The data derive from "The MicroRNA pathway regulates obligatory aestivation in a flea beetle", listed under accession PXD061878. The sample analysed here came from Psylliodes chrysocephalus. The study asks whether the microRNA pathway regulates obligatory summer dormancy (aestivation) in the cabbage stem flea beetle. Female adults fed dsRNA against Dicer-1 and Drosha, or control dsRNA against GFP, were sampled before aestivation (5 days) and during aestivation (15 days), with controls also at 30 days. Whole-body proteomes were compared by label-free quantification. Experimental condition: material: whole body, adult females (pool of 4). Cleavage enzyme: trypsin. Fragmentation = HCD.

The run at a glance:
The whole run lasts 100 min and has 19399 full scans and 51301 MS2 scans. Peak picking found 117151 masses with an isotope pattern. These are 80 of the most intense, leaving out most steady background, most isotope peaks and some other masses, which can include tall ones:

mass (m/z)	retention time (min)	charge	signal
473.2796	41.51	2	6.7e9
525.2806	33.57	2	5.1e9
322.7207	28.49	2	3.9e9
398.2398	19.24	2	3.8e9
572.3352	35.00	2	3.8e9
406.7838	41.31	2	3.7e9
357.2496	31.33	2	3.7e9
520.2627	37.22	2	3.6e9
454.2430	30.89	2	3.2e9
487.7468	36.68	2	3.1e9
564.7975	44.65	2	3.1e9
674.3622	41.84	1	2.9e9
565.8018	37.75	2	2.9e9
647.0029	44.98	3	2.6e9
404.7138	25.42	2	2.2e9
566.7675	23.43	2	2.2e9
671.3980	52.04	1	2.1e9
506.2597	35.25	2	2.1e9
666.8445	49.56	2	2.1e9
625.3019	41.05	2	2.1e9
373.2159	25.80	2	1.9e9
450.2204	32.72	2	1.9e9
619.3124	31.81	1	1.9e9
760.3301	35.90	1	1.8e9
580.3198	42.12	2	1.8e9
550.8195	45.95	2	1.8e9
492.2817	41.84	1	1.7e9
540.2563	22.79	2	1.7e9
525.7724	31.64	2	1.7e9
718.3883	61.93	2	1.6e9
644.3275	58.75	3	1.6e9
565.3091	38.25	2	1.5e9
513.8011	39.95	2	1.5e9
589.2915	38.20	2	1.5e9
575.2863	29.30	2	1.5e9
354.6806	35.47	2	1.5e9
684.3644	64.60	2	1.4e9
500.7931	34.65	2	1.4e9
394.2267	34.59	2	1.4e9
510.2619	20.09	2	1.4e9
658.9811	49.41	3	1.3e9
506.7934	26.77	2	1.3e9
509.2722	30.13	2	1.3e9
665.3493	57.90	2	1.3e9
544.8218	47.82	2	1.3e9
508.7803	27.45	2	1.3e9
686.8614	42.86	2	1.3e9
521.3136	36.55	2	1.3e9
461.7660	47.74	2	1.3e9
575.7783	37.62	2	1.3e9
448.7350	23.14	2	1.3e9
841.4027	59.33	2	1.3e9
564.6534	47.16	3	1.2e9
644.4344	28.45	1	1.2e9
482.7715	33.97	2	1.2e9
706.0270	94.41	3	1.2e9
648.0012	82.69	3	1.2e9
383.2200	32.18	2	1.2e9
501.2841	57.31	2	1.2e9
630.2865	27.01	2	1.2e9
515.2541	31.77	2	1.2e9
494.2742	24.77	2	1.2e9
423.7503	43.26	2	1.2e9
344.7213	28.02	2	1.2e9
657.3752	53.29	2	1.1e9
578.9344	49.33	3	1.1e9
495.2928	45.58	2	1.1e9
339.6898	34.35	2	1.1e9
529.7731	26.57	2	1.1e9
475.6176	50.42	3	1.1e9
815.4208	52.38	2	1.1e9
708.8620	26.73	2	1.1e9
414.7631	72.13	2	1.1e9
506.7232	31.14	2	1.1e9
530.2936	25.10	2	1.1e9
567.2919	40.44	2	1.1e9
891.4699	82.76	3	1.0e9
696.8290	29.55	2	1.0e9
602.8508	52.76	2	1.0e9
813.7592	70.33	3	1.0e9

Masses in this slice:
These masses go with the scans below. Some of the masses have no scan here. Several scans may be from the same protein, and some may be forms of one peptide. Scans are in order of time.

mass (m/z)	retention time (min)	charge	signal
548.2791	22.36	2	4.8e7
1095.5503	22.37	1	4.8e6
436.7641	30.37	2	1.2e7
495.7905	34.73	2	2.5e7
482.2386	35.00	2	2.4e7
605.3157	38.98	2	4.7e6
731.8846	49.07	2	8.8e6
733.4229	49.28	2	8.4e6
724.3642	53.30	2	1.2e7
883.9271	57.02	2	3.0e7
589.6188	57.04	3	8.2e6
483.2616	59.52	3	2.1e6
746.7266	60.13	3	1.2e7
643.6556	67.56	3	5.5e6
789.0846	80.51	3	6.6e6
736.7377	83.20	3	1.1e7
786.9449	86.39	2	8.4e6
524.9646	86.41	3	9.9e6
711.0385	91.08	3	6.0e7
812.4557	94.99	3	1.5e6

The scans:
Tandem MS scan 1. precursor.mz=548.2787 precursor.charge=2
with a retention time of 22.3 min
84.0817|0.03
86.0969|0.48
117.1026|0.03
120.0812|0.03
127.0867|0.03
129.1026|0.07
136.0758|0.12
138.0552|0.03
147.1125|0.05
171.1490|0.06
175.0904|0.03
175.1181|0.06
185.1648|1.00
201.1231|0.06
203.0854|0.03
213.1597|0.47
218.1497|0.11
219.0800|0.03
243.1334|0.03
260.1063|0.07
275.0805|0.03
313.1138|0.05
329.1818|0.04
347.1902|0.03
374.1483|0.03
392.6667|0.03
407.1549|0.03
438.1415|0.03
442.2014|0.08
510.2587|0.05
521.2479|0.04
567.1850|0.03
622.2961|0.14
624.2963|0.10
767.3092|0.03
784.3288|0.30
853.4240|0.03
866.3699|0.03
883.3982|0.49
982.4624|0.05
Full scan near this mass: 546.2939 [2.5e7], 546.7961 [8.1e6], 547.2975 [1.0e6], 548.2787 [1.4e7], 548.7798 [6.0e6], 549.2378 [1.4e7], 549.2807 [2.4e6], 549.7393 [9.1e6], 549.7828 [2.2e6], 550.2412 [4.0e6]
Candidates, best first:
* LVVC(+57.02)NYEAK (99%)
Protein: GH18 domain-containing protein (PSYICH_LOCUS14919, A0A9P0D8C6)
Peak labels: 84.0817 (imm K-NH3); 86.0969 (imm L/I); 129.1026 (y1-H2O); 136.0758 (imm Y); 147.1125 (y1); 185.1648 (a2); 201.1231 (y2-NH3); 213.1597 (b2); 218.1497 (y2); 260.1063 (int(VC(+57.02))); 275.0805 (int(C(+57.02)N)); 329.1818 (y3-H2O); 347.1902 (y3); 374.1483 (int(VC(+57.02)N)); 392.6667 (y6++); 407.1549 (int(NYE)); 438.1415 (int(C(+57.02)NY)); 442.2014 (y7++); 510.2587 (y4); 567.1850 (int(C(+57.02)NYE)); 624.2963 (y5); 767.3092 (y6-NH3); 784.3288 (y6); 866.3699 (y7-NH3); 883.3982 (y7); 982.4624 (y8)

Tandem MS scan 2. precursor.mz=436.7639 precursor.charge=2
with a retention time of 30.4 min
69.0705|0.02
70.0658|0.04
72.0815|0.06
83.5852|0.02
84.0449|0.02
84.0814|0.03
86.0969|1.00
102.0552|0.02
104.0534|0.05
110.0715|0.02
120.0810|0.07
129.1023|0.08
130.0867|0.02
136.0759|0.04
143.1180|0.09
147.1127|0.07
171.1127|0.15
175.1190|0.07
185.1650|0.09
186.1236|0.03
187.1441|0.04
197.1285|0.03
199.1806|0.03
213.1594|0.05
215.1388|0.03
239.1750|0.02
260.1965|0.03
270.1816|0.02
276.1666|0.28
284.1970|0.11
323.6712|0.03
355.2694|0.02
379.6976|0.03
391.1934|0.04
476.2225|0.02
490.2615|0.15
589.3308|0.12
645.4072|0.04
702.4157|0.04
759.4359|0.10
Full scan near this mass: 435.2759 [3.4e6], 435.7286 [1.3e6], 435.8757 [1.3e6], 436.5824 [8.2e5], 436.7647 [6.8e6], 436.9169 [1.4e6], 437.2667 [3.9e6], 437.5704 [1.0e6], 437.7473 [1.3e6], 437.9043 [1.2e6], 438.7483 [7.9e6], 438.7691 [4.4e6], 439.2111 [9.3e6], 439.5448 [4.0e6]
Candidates, best first:
* IGLVVDTR (99%)
Protein: beta-glucosidase (PSYICH_LOCUS8469, A0A9P0GAK0)
Peak labels: 72.0815 (imm V); 86.0969 (imm L/I); 143.1180 (a2); 171.1127 (b2); 175.1190 (y1); 185.1650 (int(LV-CO)); 213.1594 (int(LV)); 270.1816 (int(GLV)); 276.1666 (y2); 284.1970 (b3); 391.1934 (y3); 490.2615 (y4); 589.3308 (y5); 702.4157 (y6); 759.4359 (y7)

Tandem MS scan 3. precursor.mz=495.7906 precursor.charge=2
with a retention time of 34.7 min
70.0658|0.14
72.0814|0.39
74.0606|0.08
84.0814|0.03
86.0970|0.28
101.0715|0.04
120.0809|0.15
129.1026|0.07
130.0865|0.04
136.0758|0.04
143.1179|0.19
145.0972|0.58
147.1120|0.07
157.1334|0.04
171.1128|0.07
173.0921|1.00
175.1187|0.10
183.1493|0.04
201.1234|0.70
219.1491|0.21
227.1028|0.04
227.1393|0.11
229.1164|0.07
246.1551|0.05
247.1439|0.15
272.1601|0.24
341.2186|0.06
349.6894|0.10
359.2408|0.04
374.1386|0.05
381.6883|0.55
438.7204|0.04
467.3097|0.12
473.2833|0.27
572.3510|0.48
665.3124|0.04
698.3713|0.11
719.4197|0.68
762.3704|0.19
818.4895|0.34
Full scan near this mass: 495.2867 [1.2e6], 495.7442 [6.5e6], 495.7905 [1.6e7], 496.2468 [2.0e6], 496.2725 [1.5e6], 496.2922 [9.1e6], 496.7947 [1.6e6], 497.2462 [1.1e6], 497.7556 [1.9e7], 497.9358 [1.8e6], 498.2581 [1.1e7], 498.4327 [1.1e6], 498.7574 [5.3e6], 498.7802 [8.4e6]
Candidates, best first:
* TAVFVNIAR (99%)
Protein: Glyoxylate reductase/hydroxypyruvate reductase (PSYICH_LOCUS36, A0A9P0CG54)
Peak labels: 72.0814 (imm V); 74.0606 (a1); 86.0970 (imm L/I); 120.0809 (imm F); 143.1179 (int(AV-CO)); 145.0972 (a2); 171.1128 (int(AV)); 173.0921 (b2); 175.1187 (y1); 219.1491 (int(VF-CO)); 246.1551 (y2); 247.1439 (int(VF)); 272.1601 (b3); 359.2408 (y3); 473.2833 (y4); 572.3510 (y5); 719.4197 (y6); 818.4895 (y7)

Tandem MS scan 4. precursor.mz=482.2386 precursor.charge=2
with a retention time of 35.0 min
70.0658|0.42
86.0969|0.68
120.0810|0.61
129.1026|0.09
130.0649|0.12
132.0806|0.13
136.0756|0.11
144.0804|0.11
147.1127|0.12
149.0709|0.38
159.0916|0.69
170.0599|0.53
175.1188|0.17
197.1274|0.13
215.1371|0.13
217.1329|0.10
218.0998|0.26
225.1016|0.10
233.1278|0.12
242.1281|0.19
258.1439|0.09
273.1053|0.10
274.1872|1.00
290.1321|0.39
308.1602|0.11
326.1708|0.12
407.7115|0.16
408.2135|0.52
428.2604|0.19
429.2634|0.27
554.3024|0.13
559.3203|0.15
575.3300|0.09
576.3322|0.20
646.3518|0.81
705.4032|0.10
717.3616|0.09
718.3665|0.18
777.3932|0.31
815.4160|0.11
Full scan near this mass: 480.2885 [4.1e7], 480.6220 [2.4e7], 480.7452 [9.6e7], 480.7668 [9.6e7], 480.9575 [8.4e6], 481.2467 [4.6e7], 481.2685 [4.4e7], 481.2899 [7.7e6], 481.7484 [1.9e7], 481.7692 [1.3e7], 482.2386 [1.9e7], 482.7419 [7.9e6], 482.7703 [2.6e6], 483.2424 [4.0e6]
Candidates, best first:
* WMSGIDVR (99%)
Protein: Glyoxylate reductase/hydroxypyruvate reductase (PSYICH_LOCUS36, A0A9P0CG54)
Peak labels: 86.0969 (imm L/I); 159.0916 (imm W); 175.1188 (y1); 258.1439 (int(SGI)); 274.1872 (y2); 290.1321 (a2); 559.3203 (y5); 646.3518 (y6); 777.3932 (y7)

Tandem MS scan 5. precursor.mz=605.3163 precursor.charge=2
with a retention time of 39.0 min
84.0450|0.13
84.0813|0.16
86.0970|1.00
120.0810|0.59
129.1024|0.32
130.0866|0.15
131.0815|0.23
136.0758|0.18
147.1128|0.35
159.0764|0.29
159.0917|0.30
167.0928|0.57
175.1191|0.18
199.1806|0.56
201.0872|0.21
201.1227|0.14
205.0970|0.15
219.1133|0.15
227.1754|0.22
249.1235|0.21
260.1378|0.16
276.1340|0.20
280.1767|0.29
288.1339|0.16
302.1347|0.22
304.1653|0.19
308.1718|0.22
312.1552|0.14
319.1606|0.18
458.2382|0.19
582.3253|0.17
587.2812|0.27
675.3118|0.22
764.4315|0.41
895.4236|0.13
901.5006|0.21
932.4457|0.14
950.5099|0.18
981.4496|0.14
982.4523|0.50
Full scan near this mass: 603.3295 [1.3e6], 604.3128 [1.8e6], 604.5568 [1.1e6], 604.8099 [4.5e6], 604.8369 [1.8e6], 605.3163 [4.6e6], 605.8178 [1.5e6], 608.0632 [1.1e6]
Candidates, best first:
* SATWYQNVIK (90%)
Protein: beta-glucosidase (PSYICH_LOCUS8469, A0A9P0GAK0)
Peak labels: 84.0450 (imm Q-NH3); 84.0813 (imm K-NH3); 86.0970 (imm L/I); 129.1024 (y1-H2O); 130.0866 (y1-NH3); 131.0815 (a2); 136.0758 (imm Y); 147.1128 (y1); 159.0764 (b2); 159.0917 (imm W); 764.4315 (y6); 950.5099 (y7)

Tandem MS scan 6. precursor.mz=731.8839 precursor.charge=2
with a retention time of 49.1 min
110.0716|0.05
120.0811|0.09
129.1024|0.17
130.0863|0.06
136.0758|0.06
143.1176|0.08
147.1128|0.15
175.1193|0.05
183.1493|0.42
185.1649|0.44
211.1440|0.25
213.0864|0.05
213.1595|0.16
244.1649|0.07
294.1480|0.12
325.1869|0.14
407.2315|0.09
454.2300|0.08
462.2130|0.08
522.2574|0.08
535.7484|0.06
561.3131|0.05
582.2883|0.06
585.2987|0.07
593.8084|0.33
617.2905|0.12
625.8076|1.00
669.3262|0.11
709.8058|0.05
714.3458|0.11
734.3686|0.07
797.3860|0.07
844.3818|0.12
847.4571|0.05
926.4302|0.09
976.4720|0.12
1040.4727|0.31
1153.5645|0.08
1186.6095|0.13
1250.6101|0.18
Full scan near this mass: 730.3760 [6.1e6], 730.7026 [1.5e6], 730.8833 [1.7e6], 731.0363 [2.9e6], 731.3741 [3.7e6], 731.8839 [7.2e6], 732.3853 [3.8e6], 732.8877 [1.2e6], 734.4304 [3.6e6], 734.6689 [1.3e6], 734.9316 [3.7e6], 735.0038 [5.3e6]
Candidates, best first:
* LVPLNEQFDIM(+15.99)K (99%)
Protein: GH18 domain-containing protein (PSYICH_LOCUS14919, A0A9P0D8C6)
Peak labels: 120.0811 (imm F); 129.1024 (y1-H2O); 130.0863 (y1-NH3); 147.1128 (y1); 183.1493 (int(PL-CO)); 185.1649 (a2); 211.1440 (int(PL)); 213.1595 (b2); 294.1480 (y2); 325.1869 (int(PLN)); 407.2315 (y3); 454.2300 (int(PLNE)); 522.2574 (y4); 582.2883 (int(PLNEQ)); 593.8084 (y10-CH4SO++); 617.2905 (y10-NH3++); 625.8076 (y10++); 669.3262 (y5); 797.3860 (y6); 926.4302 (y7); 976.4720 (y8-CH4SO); 1040.4727 (y8); 1153.5645 (y9); 1186.6095 (y10-CH4SO); 1250.6101 (y10)

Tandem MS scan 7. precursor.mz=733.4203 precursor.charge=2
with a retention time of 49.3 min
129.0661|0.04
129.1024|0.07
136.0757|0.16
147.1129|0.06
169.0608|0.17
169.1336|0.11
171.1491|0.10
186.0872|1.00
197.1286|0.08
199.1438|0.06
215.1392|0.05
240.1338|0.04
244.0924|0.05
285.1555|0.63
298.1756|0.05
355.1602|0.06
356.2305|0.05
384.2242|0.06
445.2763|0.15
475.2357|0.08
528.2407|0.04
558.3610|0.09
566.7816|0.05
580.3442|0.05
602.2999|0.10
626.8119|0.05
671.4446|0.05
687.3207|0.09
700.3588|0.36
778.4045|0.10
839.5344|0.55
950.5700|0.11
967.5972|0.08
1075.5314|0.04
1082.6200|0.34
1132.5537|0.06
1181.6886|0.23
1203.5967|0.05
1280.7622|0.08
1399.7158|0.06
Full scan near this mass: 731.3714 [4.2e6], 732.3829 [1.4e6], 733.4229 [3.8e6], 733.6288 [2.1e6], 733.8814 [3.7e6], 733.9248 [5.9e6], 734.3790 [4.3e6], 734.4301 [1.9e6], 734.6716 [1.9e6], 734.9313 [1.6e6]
Candidates, best first:
* GQVVDQPALINALK (99%)
Protein: Glyoxylate reductase/hydroxypyruvate reductase (PSYICH_LOCUS36, A0A9P0CG54)
Peak labels: 129.1024 (y1-H2O); 147.1129 (y1); 169.0608 (b2-NH3); 171.1491 (int(VV-CO)); 186.0872 (b2); 199.1438 (int(VV)); 244.0924 (int(DQ)); 285.1555 (b3); 356.2305 (a4); 384.2242 (b4); 445.2763 (y4); 558.3610 (y5); 580.3442 (int(PALINA)); 671.4446 (y6); 839.5344 (y8); 950.5700 (y9-NH3); 967.5972 (y9); 1082.6200 (y10); 1181.6886 (y11); 1280.7622 (y12)

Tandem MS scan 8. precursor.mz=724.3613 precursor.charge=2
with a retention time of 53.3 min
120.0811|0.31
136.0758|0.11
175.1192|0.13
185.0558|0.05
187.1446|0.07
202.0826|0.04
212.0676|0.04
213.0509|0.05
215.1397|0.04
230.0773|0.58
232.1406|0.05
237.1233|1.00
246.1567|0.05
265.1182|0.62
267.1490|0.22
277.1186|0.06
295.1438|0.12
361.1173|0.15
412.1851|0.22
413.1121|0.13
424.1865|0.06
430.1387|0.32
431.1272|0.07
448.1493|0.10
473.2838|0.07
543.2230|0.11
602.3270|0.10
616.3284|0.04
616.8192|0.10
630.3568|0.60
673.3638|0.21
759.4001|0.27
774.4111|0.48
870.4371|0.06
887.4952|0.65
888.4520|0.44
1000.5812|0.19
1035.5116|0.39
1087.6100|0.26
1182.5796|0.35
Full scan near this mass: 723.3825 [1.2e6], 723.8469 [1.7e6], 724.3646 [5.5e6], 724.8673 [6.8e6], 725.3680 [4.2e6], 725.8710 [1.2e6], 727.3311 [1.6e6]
Candidates, best first:
* DNMSILTAENIAR (99%)
Protein: Glyoxylate reductase/hydroxypyruvate reductase (PSYICH_LOCUS36, A0A9P0CG54)
Peak labels: 175.1192 (y1); 187.1446 (int(LT-CO)); 202.0826 (a2); 212.0676 (b2-H2O); 213.0509 (b2-NH3); 215.1397 (int(LT)); 230.0773 (b2); 246.1567 (y2); 361.1173 (b3); 430.1387 (b4-H2O); 431.1272 (b4-NH3); 448.1493 (b4); 473.2838 (y4); 543.2230 (b5-H2O); 602.3270 (y5); 673.3638 (y6); 774.4111 (y7); 887.4952 (y8); 1000.5812 (y9); 1087.6100 (y10)

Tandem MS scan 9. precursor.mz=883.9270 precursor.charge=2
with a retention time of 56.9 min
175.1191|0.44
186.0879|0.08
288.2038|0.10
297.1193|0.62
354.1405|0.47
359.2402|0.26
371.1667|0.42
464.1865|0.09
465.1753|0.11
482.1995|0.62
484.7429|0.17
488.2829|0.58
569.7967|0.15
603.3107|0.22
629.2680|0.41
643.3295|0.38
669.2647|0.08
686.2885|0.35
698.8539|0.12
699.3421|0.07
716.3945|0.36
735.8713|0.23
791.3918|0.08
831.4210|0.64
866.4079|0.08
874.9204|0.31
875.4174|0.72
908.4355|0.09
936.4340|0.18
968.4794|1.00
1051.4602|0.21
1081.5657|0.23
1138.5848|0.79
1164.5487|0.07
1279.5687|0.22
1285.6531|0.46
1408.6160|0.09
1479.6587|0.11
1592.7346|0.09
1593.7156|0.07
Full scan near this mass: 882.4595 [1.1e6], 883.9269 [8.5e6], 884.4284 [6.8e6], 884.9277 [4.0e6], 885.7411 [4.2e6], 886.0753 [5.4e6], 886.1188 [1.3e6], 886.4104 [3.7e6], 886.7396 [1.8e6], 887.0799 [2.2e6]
Candidates, best first:
* (-17.03)-QGQGQFGLHDLDEAIR (99%)
Protein: GH18 domain-containing protein (PSYICH_LOCUS14919, A0A9P0D8C6)
Peak labels: 175.1191 (y1); 186.0879 (int(GQ)); 288.2038 (y2); 297.1193 (b3); 354.1405 (b4); 359.2402 (y3); 371.1667 (int(GQGQ)); 464.1865 (b5-H2O); 465.1753 (b5-NH3); 482.1995 (b5); 484.7429 (y8++); 488.2829 (y4); 569.7967 (y10++); 603.3107 (y5); 629.2680 (b6); 643.3295 (y11++); 669.2647 (b7-NH3); 686.2885 (b7); 716.3945 (y6); 735.8713 (y13++); 791.3918 (y14-NH3++); 831.4210 (y7); 874.9204 (parent-H2O++); 875.4174 (parent-NH3++); 908.4355 (a9); 936.4340 (b9); 968.4794 (y8); 1051.4602 (b10); 1081.5657 (y9); 1138.5848 (y10); 1164.5487 (b11); 1279.5687 (b12); 1285.6531 (y11); 1408.6160 (b13); 1479.6587 (b14); 1592.7346 (b15)

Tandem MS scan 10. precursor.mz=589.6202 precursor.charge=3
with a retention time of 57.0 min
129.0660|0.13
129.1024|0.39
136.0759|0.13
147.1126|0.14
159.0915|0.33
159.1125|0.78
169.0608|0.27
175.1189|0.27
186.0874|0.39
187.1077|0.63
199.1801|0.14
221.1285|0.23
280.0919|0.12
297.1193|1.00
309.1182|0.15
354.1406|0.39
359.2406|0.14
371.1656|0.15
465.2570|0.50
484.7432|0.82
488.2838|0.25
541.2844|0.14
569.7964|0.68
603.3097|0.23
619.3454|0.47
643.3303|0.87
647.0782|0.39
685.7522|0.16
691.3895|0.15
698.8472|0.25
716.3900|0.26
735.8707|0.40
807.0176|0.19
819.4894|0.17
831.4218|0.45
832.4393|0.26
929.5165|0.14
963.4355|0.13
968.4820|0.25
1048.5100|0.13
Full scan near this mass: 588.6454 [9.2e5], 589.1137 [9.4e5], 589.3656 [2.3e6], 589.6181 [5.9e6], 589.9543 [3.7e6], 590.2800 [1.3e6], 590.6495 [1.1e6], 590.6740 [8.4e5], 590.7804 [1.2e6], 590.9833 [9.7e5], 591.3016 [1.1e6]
Same neutral mass as scan 9, at another charge and at about the same time. The peaks in common include that scan's y5, y6, y7, y8, y8++, y10++, y11++ and y13++.
Candidates, best first:
* (-17.03)-QGQGQFGLHDLDEAIR (99%)
Protein: GH18 domain-containing protein (PSYICH_LOCUS14919, A0A9P0D8C6)
Peak labels: 169.0608 (b2); 175.1189 (y1); 186.0874 (int(GQ)); 280.0919 (b3-NH3); 297.1193 (b3); 354.1406 (b4); 359.2406 (y3); 371.1656 (int(GQGQ)); 484.7432 (y8++); 488.2838 (y4); 541.2844 (y9++); 569.7964 (y10++); 603.3097 (y5); 643.3303 (y11++); 698.8472 (y12-NH3++); 716.3900 (y6); 735.8707 (y13++); 831.4218 (y7); 968.4820 (y8)

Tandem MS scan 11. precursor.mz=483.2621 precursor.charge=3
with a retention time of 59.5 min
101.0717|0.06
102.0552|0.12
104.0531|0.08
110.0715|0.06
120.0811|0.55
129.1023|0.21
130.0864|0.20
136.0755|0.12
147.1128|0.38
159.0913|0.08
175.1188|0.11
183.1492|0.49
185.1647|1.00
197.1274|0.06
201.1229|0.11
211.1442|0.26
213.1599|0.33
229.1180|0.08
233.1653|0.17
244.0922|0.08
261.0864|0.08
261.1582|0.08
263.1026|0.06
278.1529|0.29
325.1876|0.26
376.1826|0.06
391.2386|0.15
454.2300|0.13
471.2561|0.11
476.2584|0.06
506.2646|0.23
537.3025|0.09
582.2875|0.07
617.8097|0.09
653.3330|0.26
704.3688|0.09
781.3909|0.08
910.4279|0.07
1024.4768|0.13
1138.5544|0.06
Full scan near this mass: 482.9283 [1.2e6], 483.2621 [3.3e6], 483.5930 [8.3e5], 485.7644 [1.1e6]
Candidates, best first:
* LVPLNEQFDIMK selected as M+1 (99%)
Protein: GH18 domain-containing protein (PSYICH_LOCUS14919, A0A9P0D8C6)
Peak labels: 101.0717 (imm Q); 102.0552 (imm E); 104.0531 (imm M); 120.0811 (imm F); 129.1023 (y1-H2O); 130.0864 (y1-NH3); 147.1128 (y1); 183.1492 (int(PL-CO)); 185.1647 (a2); 197.1274 (int(VP)); 201.1229 (int(DI-CO)); 211.1442 (int(PL)); 213.1599 (b2); 229.1180 (int(DI)); 244.0922 (int(NE)); 263.1026 (int(FD)); 278.1529 (y2); 325.1876 (int(PLN)); 391.2386 (y3); 454.2300 (int(PLNE)); 506.2646 (y4); 582.2875 (int(PLNEQ)); 617.8097 (y10++); 653.3330 (y5); 781.3909 (y6); 910.4279 (y7); 1024.4768 (y8)

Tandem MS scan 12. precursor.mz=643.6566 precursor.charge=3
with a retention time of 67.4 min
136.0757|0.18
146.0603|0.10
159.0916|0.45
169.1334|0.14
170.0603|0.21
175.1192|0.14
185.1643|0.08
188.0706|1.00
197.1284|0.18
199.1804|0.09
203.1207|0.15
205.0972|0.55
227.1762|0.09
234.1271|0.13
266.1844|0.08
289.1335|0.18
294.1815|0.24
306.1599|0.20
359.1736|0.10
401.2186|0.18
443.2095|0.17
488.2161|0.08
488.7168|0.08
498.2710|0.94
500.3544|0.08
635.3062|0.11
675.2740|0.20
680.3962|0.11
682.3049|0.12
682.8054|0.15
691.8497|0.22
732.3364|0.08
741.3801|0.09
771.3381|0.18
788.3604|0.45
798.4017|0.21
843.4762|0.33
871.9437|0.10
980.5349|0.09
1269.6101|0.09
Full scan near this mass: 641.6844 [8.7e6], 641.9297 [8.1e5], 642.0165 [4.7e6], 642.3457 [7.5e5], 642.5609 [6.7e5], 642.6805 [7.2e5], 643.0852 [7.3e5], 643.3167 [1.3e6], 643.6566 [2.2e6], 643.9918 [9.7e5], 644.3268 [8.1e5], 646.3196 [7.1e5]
Candidates, best first:
* WFNVLC(+57.02)EHPMDVIIR (99%)
Protein: 26S proteasome non-ATPase regulatory subunit 5 (PSYICH_LOCUS7374, A0A9P0GAH8)
Peak labels: 159.0916 (imm W); 175.1192 (y1); 306.1599 (a2); 500.3544 (y4); 635.3062 (y10++); 691.8497 (y11++); 741.3801 (y12++); 798.4017 (y13++); 843.4762 (y7); 871.9437 (y14++); 980.5349 (y8); 1269.6101 (y10)

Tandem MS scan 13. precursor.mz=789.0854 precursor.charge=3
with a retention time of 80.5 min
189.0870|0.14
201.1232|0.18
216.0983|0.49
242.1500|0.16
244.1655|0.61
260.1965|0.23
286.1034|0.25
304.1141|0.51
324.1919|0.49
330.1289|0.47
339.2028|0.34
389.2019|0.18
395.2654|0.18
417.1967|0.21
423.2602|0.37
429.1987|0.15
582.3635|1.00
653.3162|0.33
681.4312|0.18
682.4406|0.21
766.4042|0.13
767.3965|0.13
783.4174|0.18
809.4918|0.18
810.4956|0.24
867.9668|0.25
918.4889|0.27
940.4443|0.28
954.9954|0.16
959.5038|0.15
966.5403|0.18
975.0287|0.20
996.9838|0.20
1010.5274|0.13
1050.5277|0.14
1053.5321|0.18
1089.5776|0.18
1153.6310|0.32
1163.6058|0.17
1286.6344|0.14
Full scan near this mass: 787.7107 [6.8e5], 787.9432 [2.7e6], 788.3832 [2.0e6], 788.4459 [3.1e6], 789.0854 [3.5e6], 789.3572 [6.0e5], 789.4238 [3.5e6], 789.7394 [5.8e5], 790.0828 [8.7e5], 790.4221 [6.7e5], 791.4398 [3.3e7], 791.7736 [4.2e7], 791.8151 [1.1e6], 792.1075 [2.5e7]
Candidates, best first:
* STDILTHFLEELNNHDILLK (99%)
Protein: 26S proteasome non-ATPase regulatory subunit 5 (PSYICH_LOCUS7374, A0A9P0GAH8)
Peak labels: 189.0870 (b2); 260.1965 (y2); 286.1034 (b3-H2O); 304.1141 (b3); 389.2019 (a4); 417.1967 (b4); 783.4174 (parent-NH3+++); 867.9668 (y14++); 918.4889 (y15++); 940.4443 (b16++); 966.5403 (y8); 975.0287 (y16++); 996.9838 (b17++); 1010.5274 (b9-H2O); 1053.5321 (b18++); 1286.6344 (b11)

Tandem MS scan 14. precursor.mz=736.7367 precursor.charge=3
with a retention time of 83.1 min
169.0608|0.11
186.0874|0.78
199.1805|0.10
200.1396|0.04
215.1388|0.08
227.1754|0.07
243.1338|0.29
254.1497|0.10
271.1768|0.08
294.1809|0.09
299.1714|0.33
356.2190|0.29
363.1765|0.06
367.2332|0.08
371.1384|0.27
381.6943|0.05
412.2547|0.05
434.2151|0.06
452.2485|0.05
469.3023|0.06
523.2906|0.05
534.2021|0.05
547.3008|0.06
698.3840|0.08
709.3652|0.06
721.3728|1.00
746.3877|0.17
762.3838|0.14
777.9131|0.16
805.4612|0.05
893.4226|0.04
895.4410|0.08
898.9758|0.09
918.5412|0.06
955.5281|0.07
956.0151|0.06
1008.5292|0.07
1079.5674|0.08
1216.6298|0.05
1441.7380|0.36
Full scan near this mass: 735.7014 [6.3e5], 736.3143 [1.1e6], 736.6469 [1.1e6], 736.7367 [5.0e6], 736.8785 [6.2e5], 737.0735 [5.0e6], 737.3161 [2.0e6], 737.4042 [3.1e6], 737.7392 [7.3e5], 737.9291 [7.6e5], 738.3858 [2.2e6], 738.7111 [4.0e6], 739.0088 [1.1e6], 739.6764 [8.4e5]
Candidates, best first:
* ANILELIPGAHALWWASAFK (99%)
Protein: Glyoxylate reductase/hydroxypyruvate reductase (PSYICH_LOCUS36, A0A9P0CG54)
Peak labels: 169.0608 (b2-NH3); 186.0874 (b2); 199.1805 (int(IL-CO)); 215.1388 (int(LE-CO)); 227.1754 (int(IL)); 243.1338 (int(LE)); 271.1768 (a3); 294.1809 (y2); 299.1714 (b3); 356.2190 (int(ILE)); 363.1765 (int(PGAH)); 412.2547 (b4); 434.2151 (int(PGAHA)); 452.2485 (y4); 469.3023 (int(ILEL)); 523.2906 (y5); 547.3008 (int(PGAHAL)); 709.3652 (y6); 721.3728 (y13++); 777.9131 (y14++); 895.4410 (y7); 898.9758 (y16++); 955.5281 (y17++); 1008.5292 (y8); 1079.5674 (y9); 1216.6298 (y10); 1441.7380 (y13)

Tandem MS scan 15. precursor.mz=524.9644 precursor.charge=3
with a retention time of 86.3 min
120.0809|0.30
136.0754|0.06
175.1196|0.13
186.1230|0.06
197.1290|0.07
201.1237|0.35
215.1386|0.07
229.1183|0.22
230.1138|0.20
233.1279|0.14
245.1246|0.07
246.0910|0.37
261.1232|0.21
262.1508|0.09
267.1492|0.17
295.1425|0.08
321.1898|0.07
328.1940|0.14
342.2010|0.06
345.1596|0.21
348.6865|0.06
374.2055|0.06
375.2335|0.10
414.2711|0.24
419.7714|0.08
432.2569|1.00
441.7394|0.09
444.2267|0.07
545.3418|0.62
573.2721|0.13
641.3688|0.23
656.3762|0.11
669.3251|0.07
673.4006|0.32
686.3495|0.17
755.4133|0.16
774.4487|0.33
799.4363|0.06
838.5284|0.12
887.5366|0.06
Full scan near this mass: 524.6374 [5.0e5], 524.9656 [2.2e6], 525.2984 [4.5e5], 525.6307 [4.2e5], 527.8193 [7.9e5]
Candidates, best first:
* MNVVELLTQLGLSR (99%)
Protein: 26S proteasome non-ATPase regulatory subunit 5 (PSYICH_LOCUS7374, A0A9P0GAH8)
Peak labels: 175.1196 (y1); 197.1290 (int(LT-H2O)); 201.1237 (int(LS)); 215.1386 (int(LT)); 229.1183 (int(VE)); 230.1138 (int(TQ)); 245.1246 (y2-NH3); 246.0910 (b2); 262.1508 (y2); 328.1940 (y6-H2O++); 342.2010 (int(VEL)); 345.1596 (b3); 375.2335 (y3); 432.2569 (y4); 444.2267 (b4); 545.3418 (y5); 573.2721 (b5); 656.3762 (y6-NH3); 669.3251 (b6-NH3); 673.4006 (y6); 686.3495 (b6); 774.4487 (y7); 799.4363 (b7); 887.5366 (y8)

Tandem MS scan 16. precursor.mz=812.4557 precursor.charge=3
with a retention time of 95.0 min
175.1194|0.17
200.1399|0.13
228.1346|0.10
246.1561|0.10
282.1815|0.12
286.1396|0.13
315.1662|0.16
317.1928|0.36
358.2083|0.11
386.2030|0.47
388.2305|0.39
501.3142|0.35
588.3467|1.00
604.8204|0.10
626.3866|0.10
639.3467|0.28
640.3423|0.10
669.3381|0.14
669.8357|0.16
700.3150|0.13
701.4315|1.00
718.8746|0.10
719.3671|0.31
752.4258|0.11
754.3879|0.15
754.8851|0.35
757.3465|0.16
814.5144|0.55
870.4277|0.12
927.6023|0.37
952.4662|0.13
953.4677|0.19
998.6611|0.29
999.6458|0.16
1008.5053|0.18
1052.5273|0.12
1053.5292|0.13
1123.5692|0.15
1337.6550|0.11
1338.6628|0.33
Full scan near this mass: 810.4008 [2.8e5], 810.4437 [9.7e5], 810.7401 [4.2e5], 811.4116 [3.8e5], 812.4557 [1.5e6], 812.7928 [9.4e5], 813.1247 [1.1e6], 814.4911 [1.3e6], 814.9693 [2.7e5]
Candidates, best first:
* LSNAPGVLN(+0.98)DAVADVALLLSLAAAR (85%)
Protein: Glyoxylate reductase/hydroxypyruvate reductase (PSYICH_LOCUS36, A0A9P0CG54)
Peak labels: 175.1194 (y1); 246.1561 (y2); 286.1396 (int(DAV)); 315.1662 (b3); 317.1928 (y3); 358.2083 (a4); 386.2030 (b4); 388.2305 (y4); 501.3142 (y5); 588.3467 (y6); 639.3467 (b7); 701.4315 (y7); 752.4258 (b8); 814.5144 (y8); 927.6023 (y9); 1053.5292 (b11); 1338.6628 (b14)

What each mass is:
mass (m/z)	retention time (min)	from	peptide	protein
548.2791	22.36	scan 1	LVVC(+57.02)NYEAK	GH18 domain-containing protein (A0A9P0D8C6)
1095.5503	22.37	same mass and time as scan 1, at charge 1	LVVC(+57.02)NYEAK	GH18 domain-containing protein (A0A9P0D8C6)
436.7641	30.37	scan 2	IGLVVDTR	beta-glucosidase (A0A9P0GAK0)
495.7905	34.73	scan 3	TAVFVNIAR	Glyoxylate reductase/hydroxypyruvate reductase (A0A9P0CG54)
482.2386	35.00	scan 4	WMSGIDVR	Glyoxylate reductase/hydroxypyruvate reductase (A0A9P0CG54)
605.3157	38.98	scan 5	SATWYQNVIK	beta-glucosidase (A0A9P0GAK0)
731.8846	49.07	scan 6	LVPLNEQFDIM(+15.99)K	GH18 domain-containing protein (A0A9P0D8C6)
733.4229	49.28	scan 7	GQVVDQPALINALK	Glyoxylate reductase/hydroxypyruvate reductase (A0A9P0CG54)
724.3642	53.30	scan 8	DNMSILTAENIAR	Glyoxylate reductase/hydroxypyruvate reductase (A0A9P0CG54)
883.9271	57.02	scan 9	(-17.03)-QGQGQFGLHDLDEAIR	GH18 domain-containing protein (A0A9P0D8C6)
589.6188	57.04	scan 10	(-17.03)-QGQGQFGLHDLDEAIR	GH18 domain-containing protein (A0A9P0D8C6)
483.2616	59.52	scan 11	LVPLNEQFDIMK selected as M+1	GH18 domain-containing protein (A0A9P0D8C6)
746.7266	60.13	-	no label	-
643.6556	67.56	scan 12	WFNVLC(+57.02)EHPMDVIIR	26S proteasome non-ATPase regulatory subunit 5 (A0A9P0GAH8)
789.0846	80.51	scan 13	STDILTHFLEELNNHDILLK	26S proteasome non-ATPase regulatory subunit 5 (A0A9P0GAH8)
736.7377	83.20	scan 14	ANILELIPGAHALWWASAFK	Glyoxylate reductase/hydroxypyruvate reductase (A0A9P0CG54)
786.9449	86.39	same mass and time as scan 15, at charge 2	MNVVELLTQLGLSR	26S proteasome non-ATPase regulatory subunit 5 (A0A9P0GAH8)
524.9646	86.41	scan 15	MNVVELLTQLGLSR	26S proteasome non-ATPase regulatory subunit 5 (A0A9P0GAH8)
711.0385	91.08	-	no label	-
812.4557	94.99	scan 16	LSNAPGVLN(+0.98)DAVADVALLLSLAAAR	Glyoxylate reductase/hydroxypyruvate reductase (A0A9P0CG54)

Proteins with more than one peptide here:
- Scans 1, 6, 9, 10 and 11: 3 peptides of GH18 domain-containing protein (PSYICH_LOCUS14919, A0A9P0D8C6). These scans cover residues 22-30, 35-50 and 69-80 of its 432 residues.
- Scans 2 and 5: 2 peptides of beta-glucosidase (PSYICH_LOCUS8469, A0A9P0GAK0). These scans cover residues 249-256 and 482-491 of its 497 residues.
- Scans 3, 4, 7, 8, 14 and 16: 6 peptides of Glyoxylate reductase/hydroxypyruvate reductase (PSYICH_LOCUS36, A0A9P0CG54). These scans cover residues 37-56, 94-118, 139-146, 230-252 and 296-308 of its 321 residues.
- Scans 12, 13 and 15: 3 peptides of 26S proteasome non-ATPase regulatory subunit 5 (PSYICH_LOCUS7374, A0A9P0GAH8). These scans cover residues 219-252 and 398-412 of its 511 residues.